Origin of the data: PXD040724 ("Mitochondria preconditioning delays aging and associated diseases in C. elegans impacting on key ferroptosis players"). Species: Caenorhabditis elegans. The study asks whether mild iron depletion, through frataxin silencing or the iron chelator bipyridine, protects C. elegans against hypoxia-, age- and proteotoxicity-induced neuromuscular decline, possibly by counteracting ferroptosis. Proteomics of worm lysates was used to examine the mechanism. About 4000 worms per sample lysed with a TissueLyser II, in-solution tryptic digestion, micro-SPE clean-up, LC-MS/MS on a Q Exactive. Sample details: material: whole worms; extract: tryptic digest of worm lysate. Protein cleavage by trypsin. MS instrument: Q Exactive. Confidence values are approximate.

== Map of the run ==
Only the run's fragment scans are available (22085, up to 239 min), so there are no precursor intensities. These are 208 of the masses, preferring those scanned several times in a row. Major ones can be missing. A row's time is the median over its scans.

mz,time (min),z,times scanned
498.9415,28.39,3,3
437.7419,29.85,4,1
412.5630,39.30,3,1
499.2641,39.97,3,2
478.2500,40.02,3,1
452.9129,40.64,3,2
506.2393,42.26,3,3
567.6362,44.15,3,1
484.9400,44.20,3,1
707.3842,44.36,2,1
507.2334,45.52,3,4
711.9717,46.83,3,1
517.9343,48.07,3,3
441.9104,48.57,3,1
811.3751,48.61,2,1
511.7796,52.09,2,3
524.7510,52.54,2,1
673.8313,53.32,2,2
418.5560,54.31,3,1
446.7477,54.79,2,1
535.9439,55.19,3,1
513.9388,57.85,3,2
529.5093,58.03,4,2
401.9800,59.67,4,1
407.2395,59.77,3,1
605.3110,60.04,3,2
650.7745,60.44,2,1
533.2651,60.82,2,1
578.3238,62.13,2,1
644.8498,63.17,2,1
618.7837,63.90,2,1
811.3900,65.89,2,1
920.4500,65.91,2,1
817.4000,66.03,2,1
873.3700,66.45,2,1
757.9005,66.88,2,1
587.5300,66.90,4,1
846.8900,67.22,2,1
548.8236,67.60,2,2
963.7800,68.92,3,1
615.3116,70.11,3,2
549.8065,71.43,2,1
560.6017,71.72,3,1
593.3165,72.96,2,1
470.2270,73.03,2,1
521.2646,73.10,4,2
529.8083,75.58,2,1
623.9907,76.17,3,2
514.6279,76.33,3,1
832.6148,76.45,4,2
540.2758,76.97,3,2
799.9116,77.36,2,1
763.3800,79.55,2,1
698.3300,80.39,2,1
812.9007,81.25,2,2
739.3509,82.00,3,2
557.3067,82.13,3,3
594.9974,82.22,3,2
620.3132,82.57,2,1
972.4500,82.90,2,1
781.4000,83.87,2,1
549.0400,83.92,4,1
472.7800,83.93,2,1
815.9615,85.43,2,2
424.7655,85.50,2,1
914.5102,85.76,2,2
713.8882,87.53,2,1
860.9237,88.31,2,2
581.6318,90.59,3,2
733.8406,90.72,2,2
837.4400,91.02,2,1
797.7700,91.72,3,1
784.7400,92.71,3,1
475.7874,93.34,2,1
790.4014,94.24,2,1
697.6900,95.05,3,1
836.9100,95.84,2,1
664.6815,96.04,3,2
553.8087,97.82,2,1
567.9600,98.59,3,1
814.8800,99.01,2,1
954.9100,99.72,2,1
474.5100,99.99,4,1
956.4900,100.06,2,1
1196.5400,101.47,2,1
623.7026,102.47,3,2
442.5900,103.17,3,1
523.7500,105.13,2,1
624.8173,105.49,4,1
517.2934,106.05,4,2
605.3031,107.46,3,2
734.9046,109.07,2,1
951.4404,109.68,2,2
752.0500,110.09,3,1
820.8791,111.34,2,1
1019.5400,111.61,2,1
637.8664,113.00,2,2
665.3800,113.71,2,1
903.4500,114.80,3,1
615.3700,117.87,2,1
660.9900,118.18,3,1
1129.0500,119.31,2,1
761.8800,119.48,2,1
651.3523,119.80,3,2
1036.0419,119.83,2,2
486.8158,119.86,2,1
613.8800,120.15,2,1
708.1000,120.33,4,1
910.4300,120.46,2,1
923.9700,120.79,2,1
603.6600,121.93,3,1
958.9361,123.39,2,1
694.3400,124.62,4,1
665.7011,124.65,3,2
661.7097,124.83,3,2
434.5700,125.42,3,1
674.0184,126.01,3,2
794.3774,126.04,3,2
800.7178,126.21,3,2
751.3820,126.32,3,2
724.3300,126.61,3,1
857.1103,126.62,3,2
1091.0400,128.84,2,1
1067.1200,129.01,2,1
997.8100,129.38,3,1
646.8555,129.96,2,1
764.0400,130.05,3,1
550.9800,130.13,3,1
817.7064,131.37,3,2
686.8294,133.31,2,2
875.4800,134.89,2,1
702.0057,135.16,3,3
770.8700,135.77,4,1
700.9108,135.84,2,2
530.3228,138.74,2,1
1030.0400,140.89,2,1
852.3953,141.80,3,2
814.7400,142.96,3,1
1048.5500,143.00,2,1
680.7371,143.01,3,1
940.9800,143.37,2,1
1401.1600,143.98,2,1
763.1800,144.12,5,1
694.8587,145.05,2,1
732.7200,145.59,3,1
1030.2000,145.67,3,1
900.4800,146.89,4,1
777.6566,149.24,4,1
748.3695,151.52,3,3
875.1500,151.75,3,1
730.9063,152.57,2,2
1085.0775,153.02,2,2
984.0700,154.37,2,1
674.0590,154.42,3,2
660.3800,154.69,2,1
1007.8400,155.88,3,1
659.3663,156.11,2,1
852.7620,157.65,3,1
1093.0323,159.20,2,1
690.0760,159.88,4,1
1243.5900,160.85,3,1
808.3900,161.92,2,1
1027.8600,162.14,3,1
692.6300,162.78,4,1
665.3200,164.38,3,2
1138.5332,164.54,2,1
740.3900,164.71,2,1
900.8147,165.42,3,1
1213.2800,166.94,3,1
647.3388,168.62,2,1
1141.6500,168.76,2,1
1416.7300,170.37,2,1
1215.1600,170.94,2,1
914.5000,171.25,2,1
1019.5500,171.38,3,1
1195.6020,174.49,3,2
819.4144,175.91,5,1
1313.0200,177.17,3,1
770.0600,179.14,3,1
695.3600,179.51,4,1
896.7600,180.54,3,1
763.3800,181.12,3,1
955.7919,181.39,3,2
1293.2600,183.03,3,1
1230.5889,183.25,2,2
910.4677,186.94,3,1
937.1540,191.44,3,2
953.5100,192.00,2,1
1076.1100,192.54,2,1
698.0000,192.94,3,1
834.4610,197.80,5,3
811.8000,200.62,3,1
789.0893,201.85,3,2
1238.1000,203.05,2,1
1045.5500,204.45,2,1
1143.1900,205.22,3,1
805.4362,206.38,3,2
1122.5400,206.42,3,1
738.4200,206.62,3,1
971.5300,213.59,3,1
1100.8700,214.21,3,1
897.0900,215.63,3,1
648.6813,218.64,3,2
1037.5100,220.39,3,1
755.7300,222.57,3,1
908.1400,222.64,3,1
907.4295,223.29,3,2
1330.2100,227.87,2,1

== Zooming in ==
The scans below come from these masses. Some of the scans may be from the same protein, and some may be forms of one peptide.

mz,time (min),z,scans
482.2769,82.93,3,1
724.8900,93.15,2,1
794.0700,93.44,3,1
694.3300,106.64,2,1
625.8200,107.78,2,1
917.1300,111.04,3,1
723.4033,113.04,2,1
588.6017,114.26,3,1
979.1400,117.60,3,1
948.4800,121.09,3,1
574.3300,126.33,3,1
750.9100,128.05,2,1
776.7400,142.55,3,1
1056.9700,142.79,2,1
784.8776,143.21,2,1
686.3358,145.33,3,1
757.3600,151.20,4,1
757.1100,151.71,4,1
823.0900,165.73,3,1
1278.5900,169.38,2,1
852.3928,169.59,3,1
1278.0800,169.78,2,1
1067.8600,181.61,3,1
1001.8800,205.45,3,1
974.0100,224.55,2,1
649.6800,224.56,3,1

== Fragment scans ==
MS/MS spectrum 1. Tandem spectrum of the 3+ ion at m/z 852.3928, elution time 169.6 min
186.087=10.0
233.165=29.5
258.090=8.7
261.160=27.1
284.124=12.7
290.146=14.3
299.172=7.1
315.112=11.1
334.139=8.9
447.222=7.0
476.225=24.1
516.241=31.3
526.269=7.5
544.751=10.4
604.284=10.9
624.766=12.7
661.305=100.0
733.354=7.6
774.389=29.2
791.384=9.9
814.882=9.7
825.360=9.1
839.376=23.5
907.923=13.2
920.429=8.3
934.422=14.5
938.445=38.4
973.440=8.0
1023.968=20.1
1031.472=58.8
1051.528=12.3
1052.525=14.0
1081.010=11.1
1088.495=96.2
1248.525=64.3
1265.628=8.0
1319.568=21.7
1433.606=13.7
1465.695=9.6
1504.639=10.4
Proposed sequence: IFADFGGMVLANAC[Carbamidomethyl]GPC[Carbamidomethyl]IGQWDR
Est. probability: 99%
Other candidates: none close
Matched peaks: y5 at 661.305, y9 at 1088.495, y10 at 1248.525, y8 at 1031.472, b9 at 938.445, y8++ at 516.241, a2 at 233.165, y6 at 774.389, b2 at 261.160, y3 at 476.225, b8 at 839.376, y11 at 1319.568, y7 at 934.422, y2 at 290.146, b10 isotope at 1052.525, y12 at 1433.606, y10++ at 624.766, b10 at 1051.528, internal-C[Carbamidomethyl]GP at 315.112, y4 at 604.284, y13 at 1504.639, y9++ at 544.751, internal-AN at 186.087, internal-FAD at 334.139, internal-PC[Carbamidomethyl] at 258.090, b9-H2O at 920.429, internal-LAN at 299.172, b4 at 447.222

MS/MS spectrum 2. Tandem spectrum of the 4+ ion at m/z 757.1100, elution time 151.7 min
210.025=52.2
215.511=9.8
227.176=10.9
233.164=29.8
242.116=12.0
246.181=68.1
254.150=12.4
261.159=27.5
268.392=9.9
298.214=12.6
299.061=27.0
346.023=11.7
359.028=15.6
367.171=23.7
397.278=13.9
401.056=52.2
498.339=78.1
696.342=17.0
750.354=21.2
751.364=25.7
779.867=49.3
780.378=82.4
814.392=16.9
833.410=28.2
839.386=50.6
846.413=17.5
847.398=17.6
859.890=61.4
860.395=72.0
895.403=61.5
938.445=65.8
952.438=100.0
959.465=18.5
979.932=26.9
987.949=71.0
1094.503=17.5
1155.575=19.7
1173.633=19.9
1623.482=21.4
Against scan 1, this peptide measures about 470.25 Da heavier. Shared peaks include that scan's b2 and b9. Moved by the same mass, divided by the ion's charge: scan 1's y8++ to 751.364 (y12++ here), y9++ to 779.867 (y13++ here), y10++ to 859.890 (y14++ here).
Proposed sequence: IFADFGGMVLANAC[Carbamidomethyl]GPC[Carbamidomethyl]IGQWDRQDVK
Est. probability: 90%
Other candidates: none close
Matched peaks: y16++ at 952.438, y23+++ at 860.395, y17++ at 987.949, y2 at 246.181, b9 at 938.445, y15++ at 895.403, y14++ at 859.890, y13++ at 779.867, a2 at 233.164, b2 at 261.159, y12++ at 751.364

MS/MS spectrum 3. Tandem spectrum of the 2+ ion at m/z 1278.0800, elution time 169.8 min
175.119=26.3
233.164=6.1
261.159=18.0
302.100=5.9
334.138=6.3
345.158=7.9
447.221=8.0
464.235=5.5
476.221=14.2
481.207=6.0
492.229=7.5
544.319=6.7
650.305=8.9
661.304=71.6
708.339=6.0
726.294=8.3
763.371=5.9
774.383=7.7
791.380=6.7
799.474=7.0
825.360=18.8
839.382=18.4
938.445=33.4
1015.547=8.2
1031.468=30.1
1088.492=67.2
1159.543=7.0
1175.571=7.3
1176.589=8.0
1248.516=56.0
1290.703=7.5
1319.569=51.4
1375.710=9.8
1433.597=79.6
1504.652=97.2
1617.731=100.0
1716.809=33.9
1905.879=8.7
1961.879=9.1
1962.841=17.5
The same neutral mass as scan 1, at another charge and at about the same time. Shared peaks include scan 1's y5, y6, y8, y9, y10, y11, y12 and y13.
Proposed sequence: IFADFGGMVLANAC[Carbamidomethyl]GPC[Carbamidomethyl]IGQWDR
Est. probability: 99%
Other candidates: none close
Matched peaks: y14 at 1617.731, y13 at 1504.652, y12 at 1433.597, y5 at 661.304, y9 at 1088.492, y10 at 1248.516, y11 at 1319.569, y15 at 1716.809, b9 at 938.445, y8 at 1031.468, y1 at 175.119, b8 at 839.382, b2 at 261.159, y3 at 476.221, y18 at 1961.879, b4 at 447.221, internal-GGMV at 345.158, y6 at 774.383, internal-FAD at 334.138, a2 at 233.164, b7 at 708.339, internal-FADF at 481.207

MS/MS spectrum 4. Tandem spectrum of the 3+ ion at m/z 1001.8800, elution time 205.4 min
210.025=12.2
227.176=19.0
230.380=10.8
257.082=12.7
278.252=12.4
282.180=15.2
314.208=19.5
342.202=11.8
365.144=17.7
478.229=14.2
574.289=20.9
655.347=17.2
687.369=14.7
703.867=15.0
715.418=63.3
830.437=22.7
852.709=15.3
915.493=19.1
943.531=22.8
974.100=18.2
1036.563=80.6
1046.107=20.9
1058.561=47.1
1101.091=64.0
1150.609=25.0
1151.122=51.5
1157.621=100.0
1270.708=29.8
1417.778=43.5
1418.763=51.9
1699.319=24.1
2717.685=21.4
Proposed sequence: LLSYNLVEPIAMELFIVDIDGQNLRK
Est. probability: 90%
Other candidates: none close
Matched peaks: y10 at 1157.621, y18++ at 1036.563, y19++ at 1101.091, y6 at 715.418, y9 at 1058.561, y12 at 1417.778, y11 at 1270.708, y20++ at 1150.609, y8 at 943.531, y7 at 830.437, b5-NH3 at 574.289, b3 at 314.208, b8-NH3 at 915.493, b2 at 227.176, internal-SYN at 365.144, internal-PIAMEL at 655.347, internal-PIA at 282.180, b6-NH3 at 687.369, internal-LSYN at 478.229, internal-LVE at 342.202

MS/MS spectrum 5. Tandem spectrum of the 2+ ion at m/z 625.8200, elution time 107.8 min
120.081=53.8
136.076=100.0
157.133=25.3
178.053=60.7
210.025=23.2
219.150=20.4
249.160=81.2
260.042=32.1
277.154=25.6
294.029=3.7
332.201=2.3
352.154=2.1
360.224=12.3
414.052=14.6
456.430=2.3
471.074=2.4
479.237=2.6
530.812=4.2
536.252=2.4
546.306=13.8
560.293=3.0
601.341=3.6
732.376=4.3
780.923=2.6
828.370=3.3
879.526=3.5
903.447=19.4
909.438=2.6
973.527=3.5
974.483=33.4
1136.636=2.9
Proposed sequence: LYAGNWWNVK
Est. probability: 99%
Other candidates: none close
Matched peaks: immonium Y at 136.076, a2 at 249.160, y8 at 974.483, b2 at 277.154, y7 at 903.447, y4 at 546.306, y3 at 360.224, y5 at 732.376, y8-NH3++ at 479.237

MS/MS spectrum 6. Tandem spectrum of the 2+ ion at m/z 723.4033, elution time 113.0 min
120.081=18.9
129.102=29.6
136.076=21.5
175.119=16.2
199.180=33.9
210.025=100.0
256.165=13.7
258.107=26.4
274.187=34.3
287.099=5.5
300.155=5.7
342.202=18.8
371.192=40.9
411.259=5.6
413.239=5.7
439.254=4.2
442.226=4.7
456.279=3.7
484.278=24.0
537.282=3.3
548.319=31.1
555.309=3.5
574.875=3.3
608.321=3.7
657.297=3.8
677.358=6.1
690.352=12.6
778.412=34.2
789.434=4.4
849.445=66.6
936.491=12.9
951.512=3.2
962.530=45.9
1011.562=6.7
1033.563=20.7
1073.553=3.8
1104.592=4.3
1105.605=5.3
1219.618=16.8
Proposed sequence: LLDAAIATEPLYR
Est. probability: 99%
Other candidates: none close
Matched peaks: y7 at 849.445, y8 at 962.530, internal-LDAA at 371.192, y6 at 778.412, a2 at 199.180, y4 at 548.319, internal-DAA at 258.107, b5 at 484.278, immonium Y at 136.076, y9 at 1033.563, b3 at 342.202, y11 at 1219.618, y1 at 175.119, internal-AAI at 256.165, y5 at 677.358, internal-LDA at 300.155, b4 at 413.239, y10 at 1104.592, a5 at 456.279

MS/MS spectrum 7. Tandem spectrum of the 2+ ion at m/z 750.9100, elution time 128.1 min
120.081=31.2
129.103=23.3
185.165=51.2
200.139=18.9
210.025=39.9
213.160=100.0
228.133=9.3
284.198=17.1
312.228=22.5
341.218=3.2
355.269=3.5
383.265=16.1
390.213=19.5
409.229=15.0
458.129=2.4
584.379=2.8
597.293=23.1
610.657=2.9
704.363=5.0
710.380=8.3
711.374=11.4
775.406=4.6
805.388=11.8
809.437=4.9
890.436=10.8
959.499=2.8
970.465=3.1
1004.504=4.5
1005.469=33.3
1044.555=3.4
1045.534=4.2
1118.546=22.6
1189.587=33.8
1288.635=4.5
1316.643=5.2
Proposed sequence: VLVAIDDANSLWGK
Est. probability: 99%
Other candidates: none close
Matched peaks: b2 at 213.160, a2 at 185.165, y11 at 1189.587, y9 at 1005.469, y1-H2O at 129.103, y10 at 1118.546, b3 at 312.228, y3 at 390.213, internal-LVA at 284.198, b4 at 383.265, y8 at 890.436, y7 at 775.406, a4 at 355.269

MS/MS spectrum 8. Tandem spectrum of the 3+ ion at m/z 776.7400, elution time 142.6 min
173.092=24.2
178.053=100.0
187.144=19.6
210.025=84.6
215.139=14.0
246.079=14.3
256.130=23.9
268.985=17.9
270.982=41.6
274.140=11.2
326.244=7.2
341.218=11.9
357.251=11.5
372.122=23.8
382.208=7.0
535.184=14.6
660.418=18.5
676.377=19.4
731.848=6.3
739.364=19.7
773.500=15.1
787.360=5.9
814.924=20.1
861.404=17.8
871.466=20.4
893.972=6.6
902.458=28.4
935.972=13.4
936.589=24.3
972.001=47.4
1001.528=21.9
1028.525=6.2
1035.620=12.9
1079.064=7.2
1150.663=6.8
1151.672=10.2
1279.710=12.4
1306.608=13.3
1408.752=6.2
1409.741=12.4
Proposed sequence: TATIAELGYEEDVYIFRPLK
Est. probability: 99%
Other candidates: none close
Matched peaks: b9-H2O at 902.458, b2 at 173.092, b3-H2O at 256.130, y14++ at 871.466, y13++ at 814.924, y5 at 660.418, y6 at 773.500, y15++ at 935.972, y8 at 1035.620, y10 at 1279.710, y3 at 357.251, b3 at 274.140, y9 at 1150.663, y11 at 1408.752

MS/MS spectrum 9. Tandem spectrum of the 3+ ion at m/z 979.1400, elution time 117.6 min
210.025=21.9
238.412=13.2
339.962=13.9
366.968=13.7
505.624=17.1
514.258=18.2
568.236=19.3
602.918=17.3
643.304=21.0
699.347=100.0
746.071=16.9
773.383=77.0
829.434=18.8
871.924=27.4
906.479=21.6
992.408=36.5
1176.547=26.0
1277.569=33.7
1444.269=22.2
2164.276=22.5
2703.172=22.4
Proposed sequence: YRGHLDNISNN[Deamidated]LFLTAINADNGEMNK
Est. probability: 15%
Other candidates: YRGHLDN[Deamidated]ISNNLFLTAINADNGEMNK [15%]; YRGHLDNISNNLFLTAINADNGEMNK via the M+1 peak [15%]; YRGHLDNISN[Deamidated]NLFLTAINADNGEMNK [15%]
Matched peaks under the best match: b13++ at 773.383, y9 at 992.408, y12 at 1277.569, b15-NH3++ at 871.924, y11 at 1176.547, b11++ at 643.304, b4 at 514.258

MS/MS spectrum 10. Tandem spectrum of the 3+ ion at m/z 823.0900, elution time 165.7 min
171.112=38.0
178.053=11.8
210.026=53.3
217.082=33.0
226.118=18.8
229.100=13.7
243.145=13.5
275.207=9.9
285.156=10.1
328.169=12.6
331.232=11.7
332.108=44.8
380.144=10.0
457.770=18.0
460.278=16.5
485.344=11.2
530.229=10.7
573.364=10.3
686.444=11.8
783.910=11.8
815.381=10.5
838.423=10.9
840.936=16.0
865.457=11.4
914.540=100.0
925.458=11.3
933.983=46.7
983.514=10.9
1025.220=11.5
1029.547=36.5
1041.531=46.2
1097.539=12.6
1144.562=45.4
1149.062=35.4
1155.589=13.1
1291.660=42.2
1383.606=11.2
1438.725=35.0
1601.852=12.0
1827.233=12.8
Proposed sequence: GLSEDVSVNKFFDDPMLLELAK
Est. probability: 99%
Other candidates: none close
Matched peaks: y8 at 914.540, y16++ at 933.983, internal-SED at 332.108, y11 at 1291.660, b2 at 171.112, y9 at 1029.547, y20++ at 1149.062, y12 at 1438.725, internal-SE at 217.082, y8++ at 457.770, y4 at 460.278, y14++ at 840.936, internal-PM at 229.100, internal-NK at 243.145, y6 at 686.444, y13++ at 783.910, y3 at 331.232, y16-NH3++ at 925.458, y17++ at 983.514, y5 at 573.364

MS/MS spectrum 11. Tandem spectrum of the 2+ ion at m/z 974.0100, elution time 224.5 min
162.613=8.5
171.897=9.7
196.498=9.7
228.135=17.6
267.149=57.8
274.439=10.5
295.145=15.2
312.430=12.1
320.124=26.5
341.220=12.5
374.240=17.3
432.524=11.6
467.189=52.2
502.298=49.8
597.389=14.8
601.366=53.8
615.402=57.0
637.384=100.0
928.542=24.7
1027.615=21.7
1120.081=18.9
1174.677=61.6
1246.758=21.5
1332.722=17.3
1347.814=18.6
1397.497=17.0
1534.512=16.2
Proposed sequence: FFGDFSAFVDLVVQNIK via the M+1 peak
Est. probability: 99%
Other candidates: none close
Matched peaks: y10 at 1174.677, a2 at 267.149, y5 at 601.366, b4 at 467.189, y4 at 502.298, internal-FGD at 320.124, y8 at 928.542, y9 at 1027.615, internal-VQ at 228.135, y3 at 374.240, b2 at 295.145

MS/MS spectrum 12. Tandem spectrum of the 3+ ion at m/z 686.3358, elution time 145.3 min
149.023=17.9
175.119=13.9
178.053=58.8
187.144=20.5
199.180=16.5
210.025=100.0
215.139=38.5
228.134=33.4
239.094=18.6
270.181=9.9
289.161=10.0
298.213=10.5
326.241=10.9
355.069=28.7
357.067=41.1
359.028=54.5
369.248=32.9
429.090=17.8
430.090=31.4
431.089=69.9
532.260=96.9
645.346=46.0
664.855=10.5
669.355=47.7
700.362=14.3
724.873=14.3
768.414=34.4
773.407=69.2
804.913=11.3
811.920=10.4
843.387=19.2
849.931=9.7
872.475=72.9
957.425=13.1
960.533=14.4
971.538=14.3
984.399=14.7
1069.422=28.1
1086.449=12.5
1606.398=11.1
Proposed sequence: QLDEDIENEVVQIGWNR
Est. probability: 99%
Other candidates: none close
Matched peaks: y4 at 532.260, y7 at 872.475, y6 at 773.407, y5 at 645.346, b9-NH3 at 1069.422, b7 at 843.387, y8 at 971.538, y1 at 175.119, b8 at 957.425, b9 at 1086.449, y2 at 289.161

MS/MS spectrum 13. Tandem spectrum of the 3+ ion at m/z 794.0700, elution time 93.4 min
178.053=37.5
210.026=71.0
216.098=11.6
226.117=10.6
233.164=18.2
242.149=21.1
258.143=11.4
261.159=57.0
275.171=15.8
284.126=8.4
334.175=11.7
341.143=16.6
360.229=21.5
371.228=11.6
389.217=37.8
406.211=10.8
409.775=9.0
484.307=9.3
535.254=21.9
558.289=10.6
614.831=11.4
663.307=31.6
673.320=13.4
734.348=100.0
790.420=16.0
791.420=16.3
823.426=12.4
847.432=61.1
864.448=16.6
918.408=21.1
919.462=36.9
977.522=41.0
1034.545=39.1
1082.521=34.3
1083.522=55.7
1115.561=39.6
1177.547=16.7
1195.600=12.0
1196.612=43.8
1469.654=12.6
Proposed sequence: TKIEQTYLGPADSQLAQEMQK via the M+1 peak
Est. probability: 99%
Other candidates: none close
Matched peaks: y6 at 734.348, y7 at 847.432, b8 at 977.522, b9 at 1034.545, y5 at 663.307, y4 at 535.254, y10 at 1177.547, internal-GPAD at 341.143, b7 at 864.448, y2 at 275.171, y12++ at 673.320, b15++ at 823.426, internal-YLG at 334.175, internal-KIE at 371.228, y2-NH3 at 258.143, y3 at 406.211, internal-GPA at 226.117

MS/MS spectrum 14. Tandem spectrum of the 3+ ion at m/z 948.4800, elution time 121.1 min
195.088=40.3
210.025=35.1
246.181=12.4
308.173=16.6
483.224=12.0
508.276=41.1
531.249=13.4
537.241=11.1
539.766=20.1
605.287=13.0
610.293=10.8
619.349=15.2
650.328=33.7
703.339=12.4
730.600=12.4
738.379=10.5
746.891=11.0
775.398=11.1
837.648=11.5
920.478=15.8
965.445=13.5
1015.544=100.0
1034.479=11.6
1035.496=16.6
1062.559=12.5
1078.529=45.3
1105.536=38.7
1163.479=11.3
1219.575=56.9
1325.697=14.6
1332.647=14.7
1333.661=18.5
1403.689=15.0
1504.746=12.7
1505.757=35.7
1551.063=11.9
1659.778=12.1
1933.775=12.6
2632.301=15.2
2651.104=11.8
Proposed sequence: GHLDNISNNLFLTAINADNGEMNKVK via the M+1 peak
Est. probability: 99%
Other candidates: none close
Matched peaks: y11 at 1219.575, b10 at 1078.529, b2 at 195.088, y10 at 1105.536, y14 isotope at 1505.757, b6 at 650.328, b10++ at 539.766, y12 isotope at 1333.661, b3 at 308.173, y5 at 619.349, y13 at 1403.689, y12 at 1332.647, b9 at 965.445, b10-NH3++ at 531.249, y14 at 1504.746, y2 at 246.181, b9++ at 483.224, y9 at 1034.479, b5 at 537.241, b14-H2O++ at 746.891, y11++ at 610.293

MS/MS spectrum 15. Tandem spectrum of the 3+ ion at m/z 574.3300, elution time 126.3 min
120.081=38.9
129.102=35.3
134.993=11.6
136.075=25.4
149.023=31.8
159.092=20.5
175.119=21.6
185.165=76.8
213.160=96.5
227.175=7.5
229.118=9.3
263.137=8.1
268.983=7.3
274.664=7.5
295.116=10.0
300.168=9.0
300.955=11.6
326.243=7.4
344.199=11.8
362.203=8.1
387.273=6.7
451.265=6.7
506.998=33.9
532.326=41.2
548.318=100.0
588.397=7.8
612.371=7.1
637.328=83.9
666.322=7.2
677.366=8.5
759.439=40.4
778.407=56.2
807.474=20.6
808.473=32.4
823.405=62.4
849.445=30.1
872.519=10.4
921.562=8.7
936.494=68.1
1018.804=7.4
Relative to scan 6, this peptide measures about 275.18 Da heavier. The peaks in common include scan 6's y1, y4, y5, y6 and y7. Moved by the same mass: that scan's b5 to 759.439 (b7 here).
Proposed sequence: FKLLDAAIATEPLYR
Est. probability: 90%
Other candidates: none close
Matched peaks: y4 at 548.318, y6 at 778.407, b7 at 759.439, immonium F at 120.081, y7 at 849.445, immonium Y at 136.075, y1 at 175.119, b8 at 872.519, y5 at 677.366, y4++ at 274.664, y3 at 451.265

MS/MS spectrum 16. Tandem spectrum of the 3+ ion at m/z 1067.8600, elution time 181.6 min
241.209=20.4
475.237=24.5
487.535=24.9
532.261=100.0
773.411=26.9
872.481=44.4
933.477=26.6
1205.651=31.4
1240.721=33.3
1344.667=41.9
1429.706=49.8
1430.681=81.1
Proposed sequence: ITMMAEPLEKQLDEDIENEVVQIGWNR via the M+1 peak
Est. probability: 30%
Other candidates: ITMMAEPLEKQLDEDIEN[Deamidated]EVVQIGWNR [30%]
Matched peaks under the best match: y4 at 532.261, y7 at 872.481, y6 at 773.411, y3 at 475.237

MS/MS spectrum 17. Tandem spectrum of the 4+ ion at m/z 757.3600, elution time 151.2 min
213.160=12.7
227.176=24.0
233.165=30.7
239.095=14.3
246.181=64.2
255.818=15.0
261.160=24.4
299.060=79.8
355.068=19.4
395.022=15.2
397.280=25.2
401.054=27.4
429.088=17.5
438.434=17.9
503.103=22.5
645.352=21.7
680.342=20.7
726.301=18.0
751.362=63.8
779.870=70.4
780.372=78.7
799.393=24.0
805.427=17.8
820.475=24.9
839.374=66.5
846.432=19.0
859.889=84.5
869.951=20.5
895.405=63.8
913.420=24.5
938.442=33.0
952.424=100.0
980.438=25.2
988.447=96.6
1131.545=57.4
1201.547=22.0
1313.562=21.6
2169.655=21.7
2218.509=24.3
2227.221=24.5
Proposed sequence: IFADFGGMVLANAC[Carbamidomethyl]GPC[Carbamidomethyl]IGQWDRQDVK via the M+1 peak
Est. probability: 80%
Other candidates: IFADFGGMVLAN[Deamidated]AC[Carbamidomethyl]GPC[Carbamidomethyl]IGQWDRQDVK [5%]
Matched peaks under the best match: y16++ at 952.424, y14++ at 859.889, y13++ isotope at 780.372, y13++ at 779.870, b8 at 839.374, y2 at 246.181, y12++ at 751.362, y15++ at 895.405, y9 at 1131.545, b9 at 938.442, a2 at 233.165, b2 at 261.160, internal-VL at 213.160

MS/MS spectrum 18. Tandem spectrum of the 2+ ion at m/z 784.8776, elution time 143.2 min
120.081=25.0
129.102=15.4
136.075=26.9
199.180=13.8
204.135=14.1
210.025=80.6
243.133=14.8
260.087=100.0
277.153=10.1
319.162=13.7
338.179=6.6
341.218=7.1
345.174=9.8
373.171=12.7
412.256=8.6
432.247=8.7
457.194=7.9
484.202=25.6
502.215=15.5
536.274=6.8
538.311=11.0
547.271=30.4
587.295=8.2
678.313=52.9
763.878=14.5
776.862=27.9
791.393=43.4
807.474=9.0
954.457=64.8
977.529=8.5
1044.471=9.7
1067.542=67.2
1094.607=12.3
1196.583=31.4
Proposed sequence: SGDLELYIMDIDGK
Est. probability: 99%
Other candidates: none close
Matched peaks: b3 at 260.087, y9 at 1067.542, y8 at 954.457, y6 at 678.313, y7 at 791.393, y10 at 1196.583, y5 at 547.271, immonium Y at 136.075, b5-H2O at 484.202, b5 at 502.215, y1-H2O at 129.102, internal-LE at 243.133, y2 at 204.135, y3 at 319.162, b4 at 373.171, internal-LY at 277.153, a4 at 345.174, y4 at 432.247

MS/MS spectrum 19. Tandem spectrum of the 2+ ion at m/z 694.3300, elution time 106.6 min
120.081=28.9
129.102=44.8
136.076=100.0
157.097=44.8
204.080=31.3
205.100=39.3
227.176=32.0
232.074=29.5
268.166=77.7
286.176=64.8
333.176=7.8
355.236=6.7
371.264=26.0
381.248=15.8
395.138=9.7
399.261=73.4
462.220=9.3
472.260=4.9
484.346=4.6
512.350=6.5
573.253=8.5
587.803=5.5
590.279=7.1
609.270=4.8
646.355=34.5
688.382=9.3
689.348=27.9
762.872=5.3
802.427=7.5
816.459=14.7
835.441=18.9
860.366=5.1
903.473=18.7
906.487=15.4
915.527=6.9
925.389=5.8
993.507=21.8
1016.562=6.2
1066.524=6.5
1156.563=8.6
Proposed sequence: C[Carbamidomethyl]AYSAFLMATPR
Est. probability: 90%
Other candidates: none close
Matched peaks: immonium Y at 136.076, a2 at 204.080, b2 at 232.074, immonium F at 120.081, y9 at 993.507, y7 at 835.441, y8 at 906.487, b3 at 395.138, y6 at 688.382, y10 at 1156.563

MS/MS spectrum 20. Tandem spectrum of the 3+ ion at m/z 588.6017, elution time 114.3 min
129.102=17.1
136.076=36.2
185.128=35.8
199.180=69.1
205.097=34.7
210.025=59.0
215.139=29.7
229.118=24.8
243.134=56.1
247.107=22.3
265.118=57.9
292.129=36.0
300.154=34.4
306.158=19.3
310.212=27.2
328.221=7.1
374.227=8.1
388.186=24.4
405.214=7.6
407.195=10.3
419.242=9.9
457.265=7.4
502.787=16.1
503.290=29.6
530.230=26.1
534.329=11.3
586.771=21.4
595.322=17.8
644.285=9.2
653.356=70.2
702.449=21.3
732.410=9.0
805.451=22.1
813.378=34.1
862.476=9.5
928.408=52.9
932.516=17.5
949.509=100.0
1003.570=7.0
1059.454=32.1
Proposed sequence: EYLADLMDC[Carbamidomethyl]PHIMR
Est. probability: 98%
Other candidates: none close
Matched peaks: y5 at 653.356, a2 at 265.118, y7 at 928.408, immonium Y at 136.076, internal-LAD at 300.154, y6 at 813.378, y8 at 1059.454, y8++ at 530.230, b3-H2O at 388.186, y9++ at 586.771, y2 at 306.158, y6++ at 407.195, y3 at 419.242, y10++ at 644.285

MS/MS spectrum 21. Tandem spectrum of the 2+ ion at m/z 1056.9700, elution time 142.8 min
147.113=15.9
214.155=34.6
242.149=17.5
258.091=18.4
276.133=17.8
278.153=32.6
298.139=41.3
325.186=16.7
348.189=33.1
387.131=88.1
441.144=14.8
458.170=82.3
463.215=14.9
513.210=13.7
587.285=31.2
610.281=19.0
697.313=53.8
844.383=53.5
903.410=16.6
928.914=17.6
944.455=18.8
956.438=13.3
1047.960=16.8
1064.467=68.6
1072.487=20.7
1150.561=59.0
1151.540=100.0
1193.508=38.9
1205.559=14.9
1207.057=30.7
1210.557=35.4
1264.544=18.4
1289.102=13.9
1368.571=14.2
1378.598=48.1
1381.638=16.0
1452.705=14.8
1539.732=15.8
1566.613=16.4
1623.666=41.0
Proposed sequence: QLTFGGMNAEGYFSFDNSK
Est. probability: 99%
Other candidates: none close
Matched peaks: y9 at 1064.467, y6 at 697.313, y7 at 844.383, y12 at 1378.598, y15 at 1623.666, y10 at 1193.508, a2 at 214.155, y3 at 348.189, b6-NH3 at 587.285, y5 at 610.281, y11 at 1264.544, b2 at 242.149, p-H2O++ at 1047.960, b3-H2O at 325.186, y1 at 147.113, y4 at 463.215

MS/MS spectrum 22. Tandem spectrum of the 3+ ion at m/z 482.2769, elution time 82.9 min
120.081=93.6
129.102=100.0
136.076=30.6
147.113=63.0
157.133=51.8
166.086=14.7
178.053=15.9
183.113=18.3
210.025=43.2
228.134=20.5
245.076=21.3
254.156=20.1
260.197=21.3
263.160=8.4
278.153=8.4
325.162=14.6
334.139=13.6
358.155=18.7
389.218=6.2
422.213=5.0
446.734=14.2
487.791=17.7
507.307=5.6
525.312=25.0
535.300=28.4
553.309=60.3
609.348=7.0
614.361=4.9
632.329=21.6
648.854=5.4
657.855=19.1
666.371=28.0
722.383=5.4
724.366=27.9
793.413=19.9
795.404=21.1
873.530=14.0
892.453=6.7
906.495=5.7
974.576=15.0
Proposed sequence: LNGWTSAKDVILK
Est. probability: 99%
Other candidates: none close
Matched peaks: y1-H2O at 129.102, y1 at 147.113, y12++ at 666.371, y2 at 260.197, b2 at 228.134, y12-NH3++ at 657.855, y9++ at 487.791, y9 at 974.576, y8 at 873.530, y11++ at 609.348
Another precursor seems to contribute: EGRPIPAGFEIMK [z=3] - y2 at 278.153, b5 at 553.309, y6 at 724.366, y7 at 795.404, y8 at 892.453

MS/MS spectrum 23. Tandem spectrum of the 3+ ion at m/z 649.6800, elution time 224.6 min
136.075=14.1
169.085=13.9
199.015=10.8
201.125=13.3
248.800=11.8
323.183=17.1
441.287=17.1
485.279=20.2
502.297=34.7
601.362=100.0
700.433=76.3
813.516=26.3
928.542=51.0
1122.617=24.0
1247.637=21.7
Proposed sequence: FFGDFSAFVDLVVQNIK via the M+1 peak
Est. probability: 90%
Other candidates: none close
Matched peaks: y5 at 601.362, y6 at 700.433, y8 at 928.542, y4 at 502.297, y7 at 813.516

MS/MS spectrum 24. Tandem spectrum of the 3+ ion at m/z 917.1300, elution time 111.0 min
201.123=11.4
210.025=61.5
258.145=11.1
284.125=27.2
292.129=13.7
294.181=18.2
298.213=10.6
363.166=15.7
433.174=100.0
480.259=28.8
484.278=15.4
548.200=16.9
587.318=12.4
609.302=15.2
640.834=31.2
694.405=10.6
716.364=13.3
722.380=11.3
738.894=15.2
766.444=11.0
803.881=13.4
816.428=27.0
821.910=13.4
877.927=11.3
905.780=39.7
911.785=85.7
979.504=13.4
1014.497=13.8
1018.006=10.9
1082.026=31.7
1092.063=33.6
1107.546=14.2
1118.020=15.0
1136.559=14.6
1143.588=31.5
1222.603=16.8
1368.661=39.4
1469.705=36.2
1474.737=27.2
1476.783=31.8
Proposed sequence: TNGSKVEVTLNHTFNEQQIEWFK
Est. probability: 90%
Other candidates: none close
Matched peaks: y10 at 1368.661, y11 at 1469.705, y17++ at 1082.026, b11 at 1143.588, b12++ at 640.834, y3 at 480.259, y2 at 294.181, internal-TFN at 363.166, y4 at 609.302, y8 at 1107.546, b18++ at 1014.497, y12++ at 803.881, b15++ at 821.910, b7 at 716.364, b6 at 587.318, y5 at 722.380, b16-NH3++ at 877.927

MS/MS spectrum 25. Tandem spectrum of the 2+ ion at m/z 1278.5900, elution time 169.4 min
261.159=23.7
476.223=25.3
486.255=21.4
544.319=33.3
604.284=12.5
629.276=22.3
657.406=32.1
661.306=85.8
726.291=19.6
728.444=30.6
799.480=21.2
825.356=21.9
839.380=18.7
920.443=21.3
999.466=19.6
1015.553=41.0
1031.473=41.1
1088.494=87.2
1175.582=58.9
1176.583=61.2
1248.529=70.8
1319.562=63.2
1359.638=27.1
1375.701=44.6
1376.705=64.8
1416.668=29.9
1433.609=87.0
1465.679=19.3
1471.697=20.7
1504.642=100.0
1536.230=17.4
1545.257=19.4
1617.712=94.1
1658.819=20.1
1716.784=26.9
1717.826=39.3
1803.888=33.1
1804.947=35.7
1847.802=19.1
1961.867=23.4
Proposed sequence: IFADFGGMVLANAC[Carbamidomethyl]GPC[Carbamidomethyl]IGQWDR via the M+1 peak
Est. probability: 99%
Other candidates: none close
Matched peaks: y13 at 1504.642, y14 at 1617.712, y9 at 1088.494, y12 at 1433.609, y5 at 661.306, y10 at 1248.529, y11 at 1319.562, y8 at 1031.473, y15 at 1716.784, y3 at 476.223, b2 at 261.159, y18 at 1961.867, b9-H2O at 920.443, b8 at 839.380, y4 at 604.284

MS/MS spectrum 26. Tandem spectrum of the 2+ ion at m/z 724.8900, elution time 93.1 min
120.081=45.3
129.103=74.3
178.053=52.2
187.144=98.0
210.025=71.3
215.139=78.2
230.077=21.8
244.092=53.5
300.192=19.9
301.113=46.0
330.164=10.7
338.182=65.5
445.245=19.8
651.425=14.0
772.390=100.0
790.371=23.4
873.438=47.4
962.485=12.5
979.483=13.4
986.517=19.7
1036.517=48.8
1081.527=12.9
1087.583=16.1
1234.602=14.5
Proposed sequence: TIFTITPGSEQVR
Est. probability: 90%
Other candidates: none close
Matched peaks: y7 at 772.390, a2 at 187.144, b2 at 215.139, y8 at 873.438, immonium F at 120.081, b4-H2O at 445.245, y9 at 986.517, y10 at 1087.583

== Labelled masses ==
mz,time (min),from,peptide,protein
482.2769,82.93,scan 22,LNGWTSAKDVILK,aco-2
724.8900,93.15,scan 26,TIFTITPGSEQVR,aco-2
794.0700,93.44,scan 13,TKIEQTYLGPADSQLAQEMQK via the M+1 peak,eftu-2
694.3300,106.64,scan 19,C[Carbamidomethyl]AYSAFLMATPR,eftu-2
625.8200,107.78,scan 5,LYAGNWWNVK,tag-10
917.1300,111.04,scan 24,TNGSKVEVTLNHTFNEQQIEWFK,aco-2
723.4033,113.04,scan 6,LLDAAIATEPLYR,eftu-2
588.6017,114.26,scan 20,EYLADLMDC[Carbamidomethyl]PHIMR,eftu-2
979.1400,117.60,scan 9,YRGHLDNISNN[Deamidated]LFLTAINADNGEMNK (only a guess),"aco-2, if the peptide is right"
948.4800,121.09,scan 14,GHLDNISNNLFLTAINADNGEMNKVK via the M+1 peak,aco-2
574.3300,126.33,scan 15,FKLLDAAIATEPLYR,eftu-2
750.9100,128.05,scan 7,VLVAIDDANSLWGK,dap-3
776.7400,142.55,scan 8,TATIAELGYEEDVYIFRPLK,eftu-2
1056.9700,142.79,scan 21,QLTFGGMNAEGYFSFDNSK,tag-10
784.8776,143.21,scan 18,SGDLELYIMDIDGK,tag-10
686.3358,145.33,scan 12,QLDEDIENEVVQIGWNR,eftu-2
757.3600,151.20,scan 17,IFADFGGMVLANAC[Carbamidomethyl]GPC[Carbamidomethyl]IGQWDRQDVK via the M+1 peak (uncertain),aco-2
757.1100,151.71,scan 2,IFADFGGMVLANAC[Carbamidomethyl]GPC[Carbamidomethyl]IGQWDRQDVK,aco-2
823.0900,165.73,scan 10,GLSEDVSVNKFFDDPMLLELAK,eftu-2
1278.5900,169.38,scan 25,IFADFGGMVLANAC[Carbamidomethyl]GPC[Carbamidomethyl]IGQWDR via the M+1 peak,aco-2
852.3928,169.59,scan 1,IFADFGGMVLANAC[Carbamidomethyl]GPC[Carbamidomethyl]IGQWDR,aco-2
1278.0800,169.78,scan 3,IFADFGGMVLANAC[Carbamidomethyl]GPC[Carbamidomethyl]IGQWDR,aco-2
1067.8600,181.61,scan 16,ITMMAEPLEKQLDEDIENEVVQIGWNR via the M+1 peak (only a guess),"eftu-2, if the peptide is right"
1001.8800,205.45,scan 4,LLSYNLVEPIAMELFIVDIDGQNLRK,tag-10
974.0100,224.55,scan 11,FFGDFSAFVDLVVQNIK via the M+1 peak,eftu-2
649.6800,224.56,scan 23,FFGDFSAFVDLVVQNIK via the M+1 peak,eftu-2

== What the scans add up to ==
- Scans 1, 2, 3, 14, 17, 22, 24, 25 and 26: 6 peptides of Probable aconitate hydratase, mitochondrial (aco-2, P34455). These scans cover residues 235-247, 409-421, 432-458, 602-627 and 739-761 of its 777 residues. Scan 9 may belong here too.
- Scans 4, 5, 18 and 21: 4 peptides of Protein TolB (tag-10, G5EG67). These scans cover residues 75-93, 147-156, 237-250 and 293-318 of its 473 residues.
- Scans 6, 8, 10, 11, 12, 13, 15, 19, 20 and 23: 9 peptides of Tr-type G domain-containing protein (eftu-2, Q23463). These scans cover residues 120-133, 427-443, 451-471, 566-585, 699-715, 793-807, 819-830 and 946-967 of its 974 residues. Scan 16 may belong here too.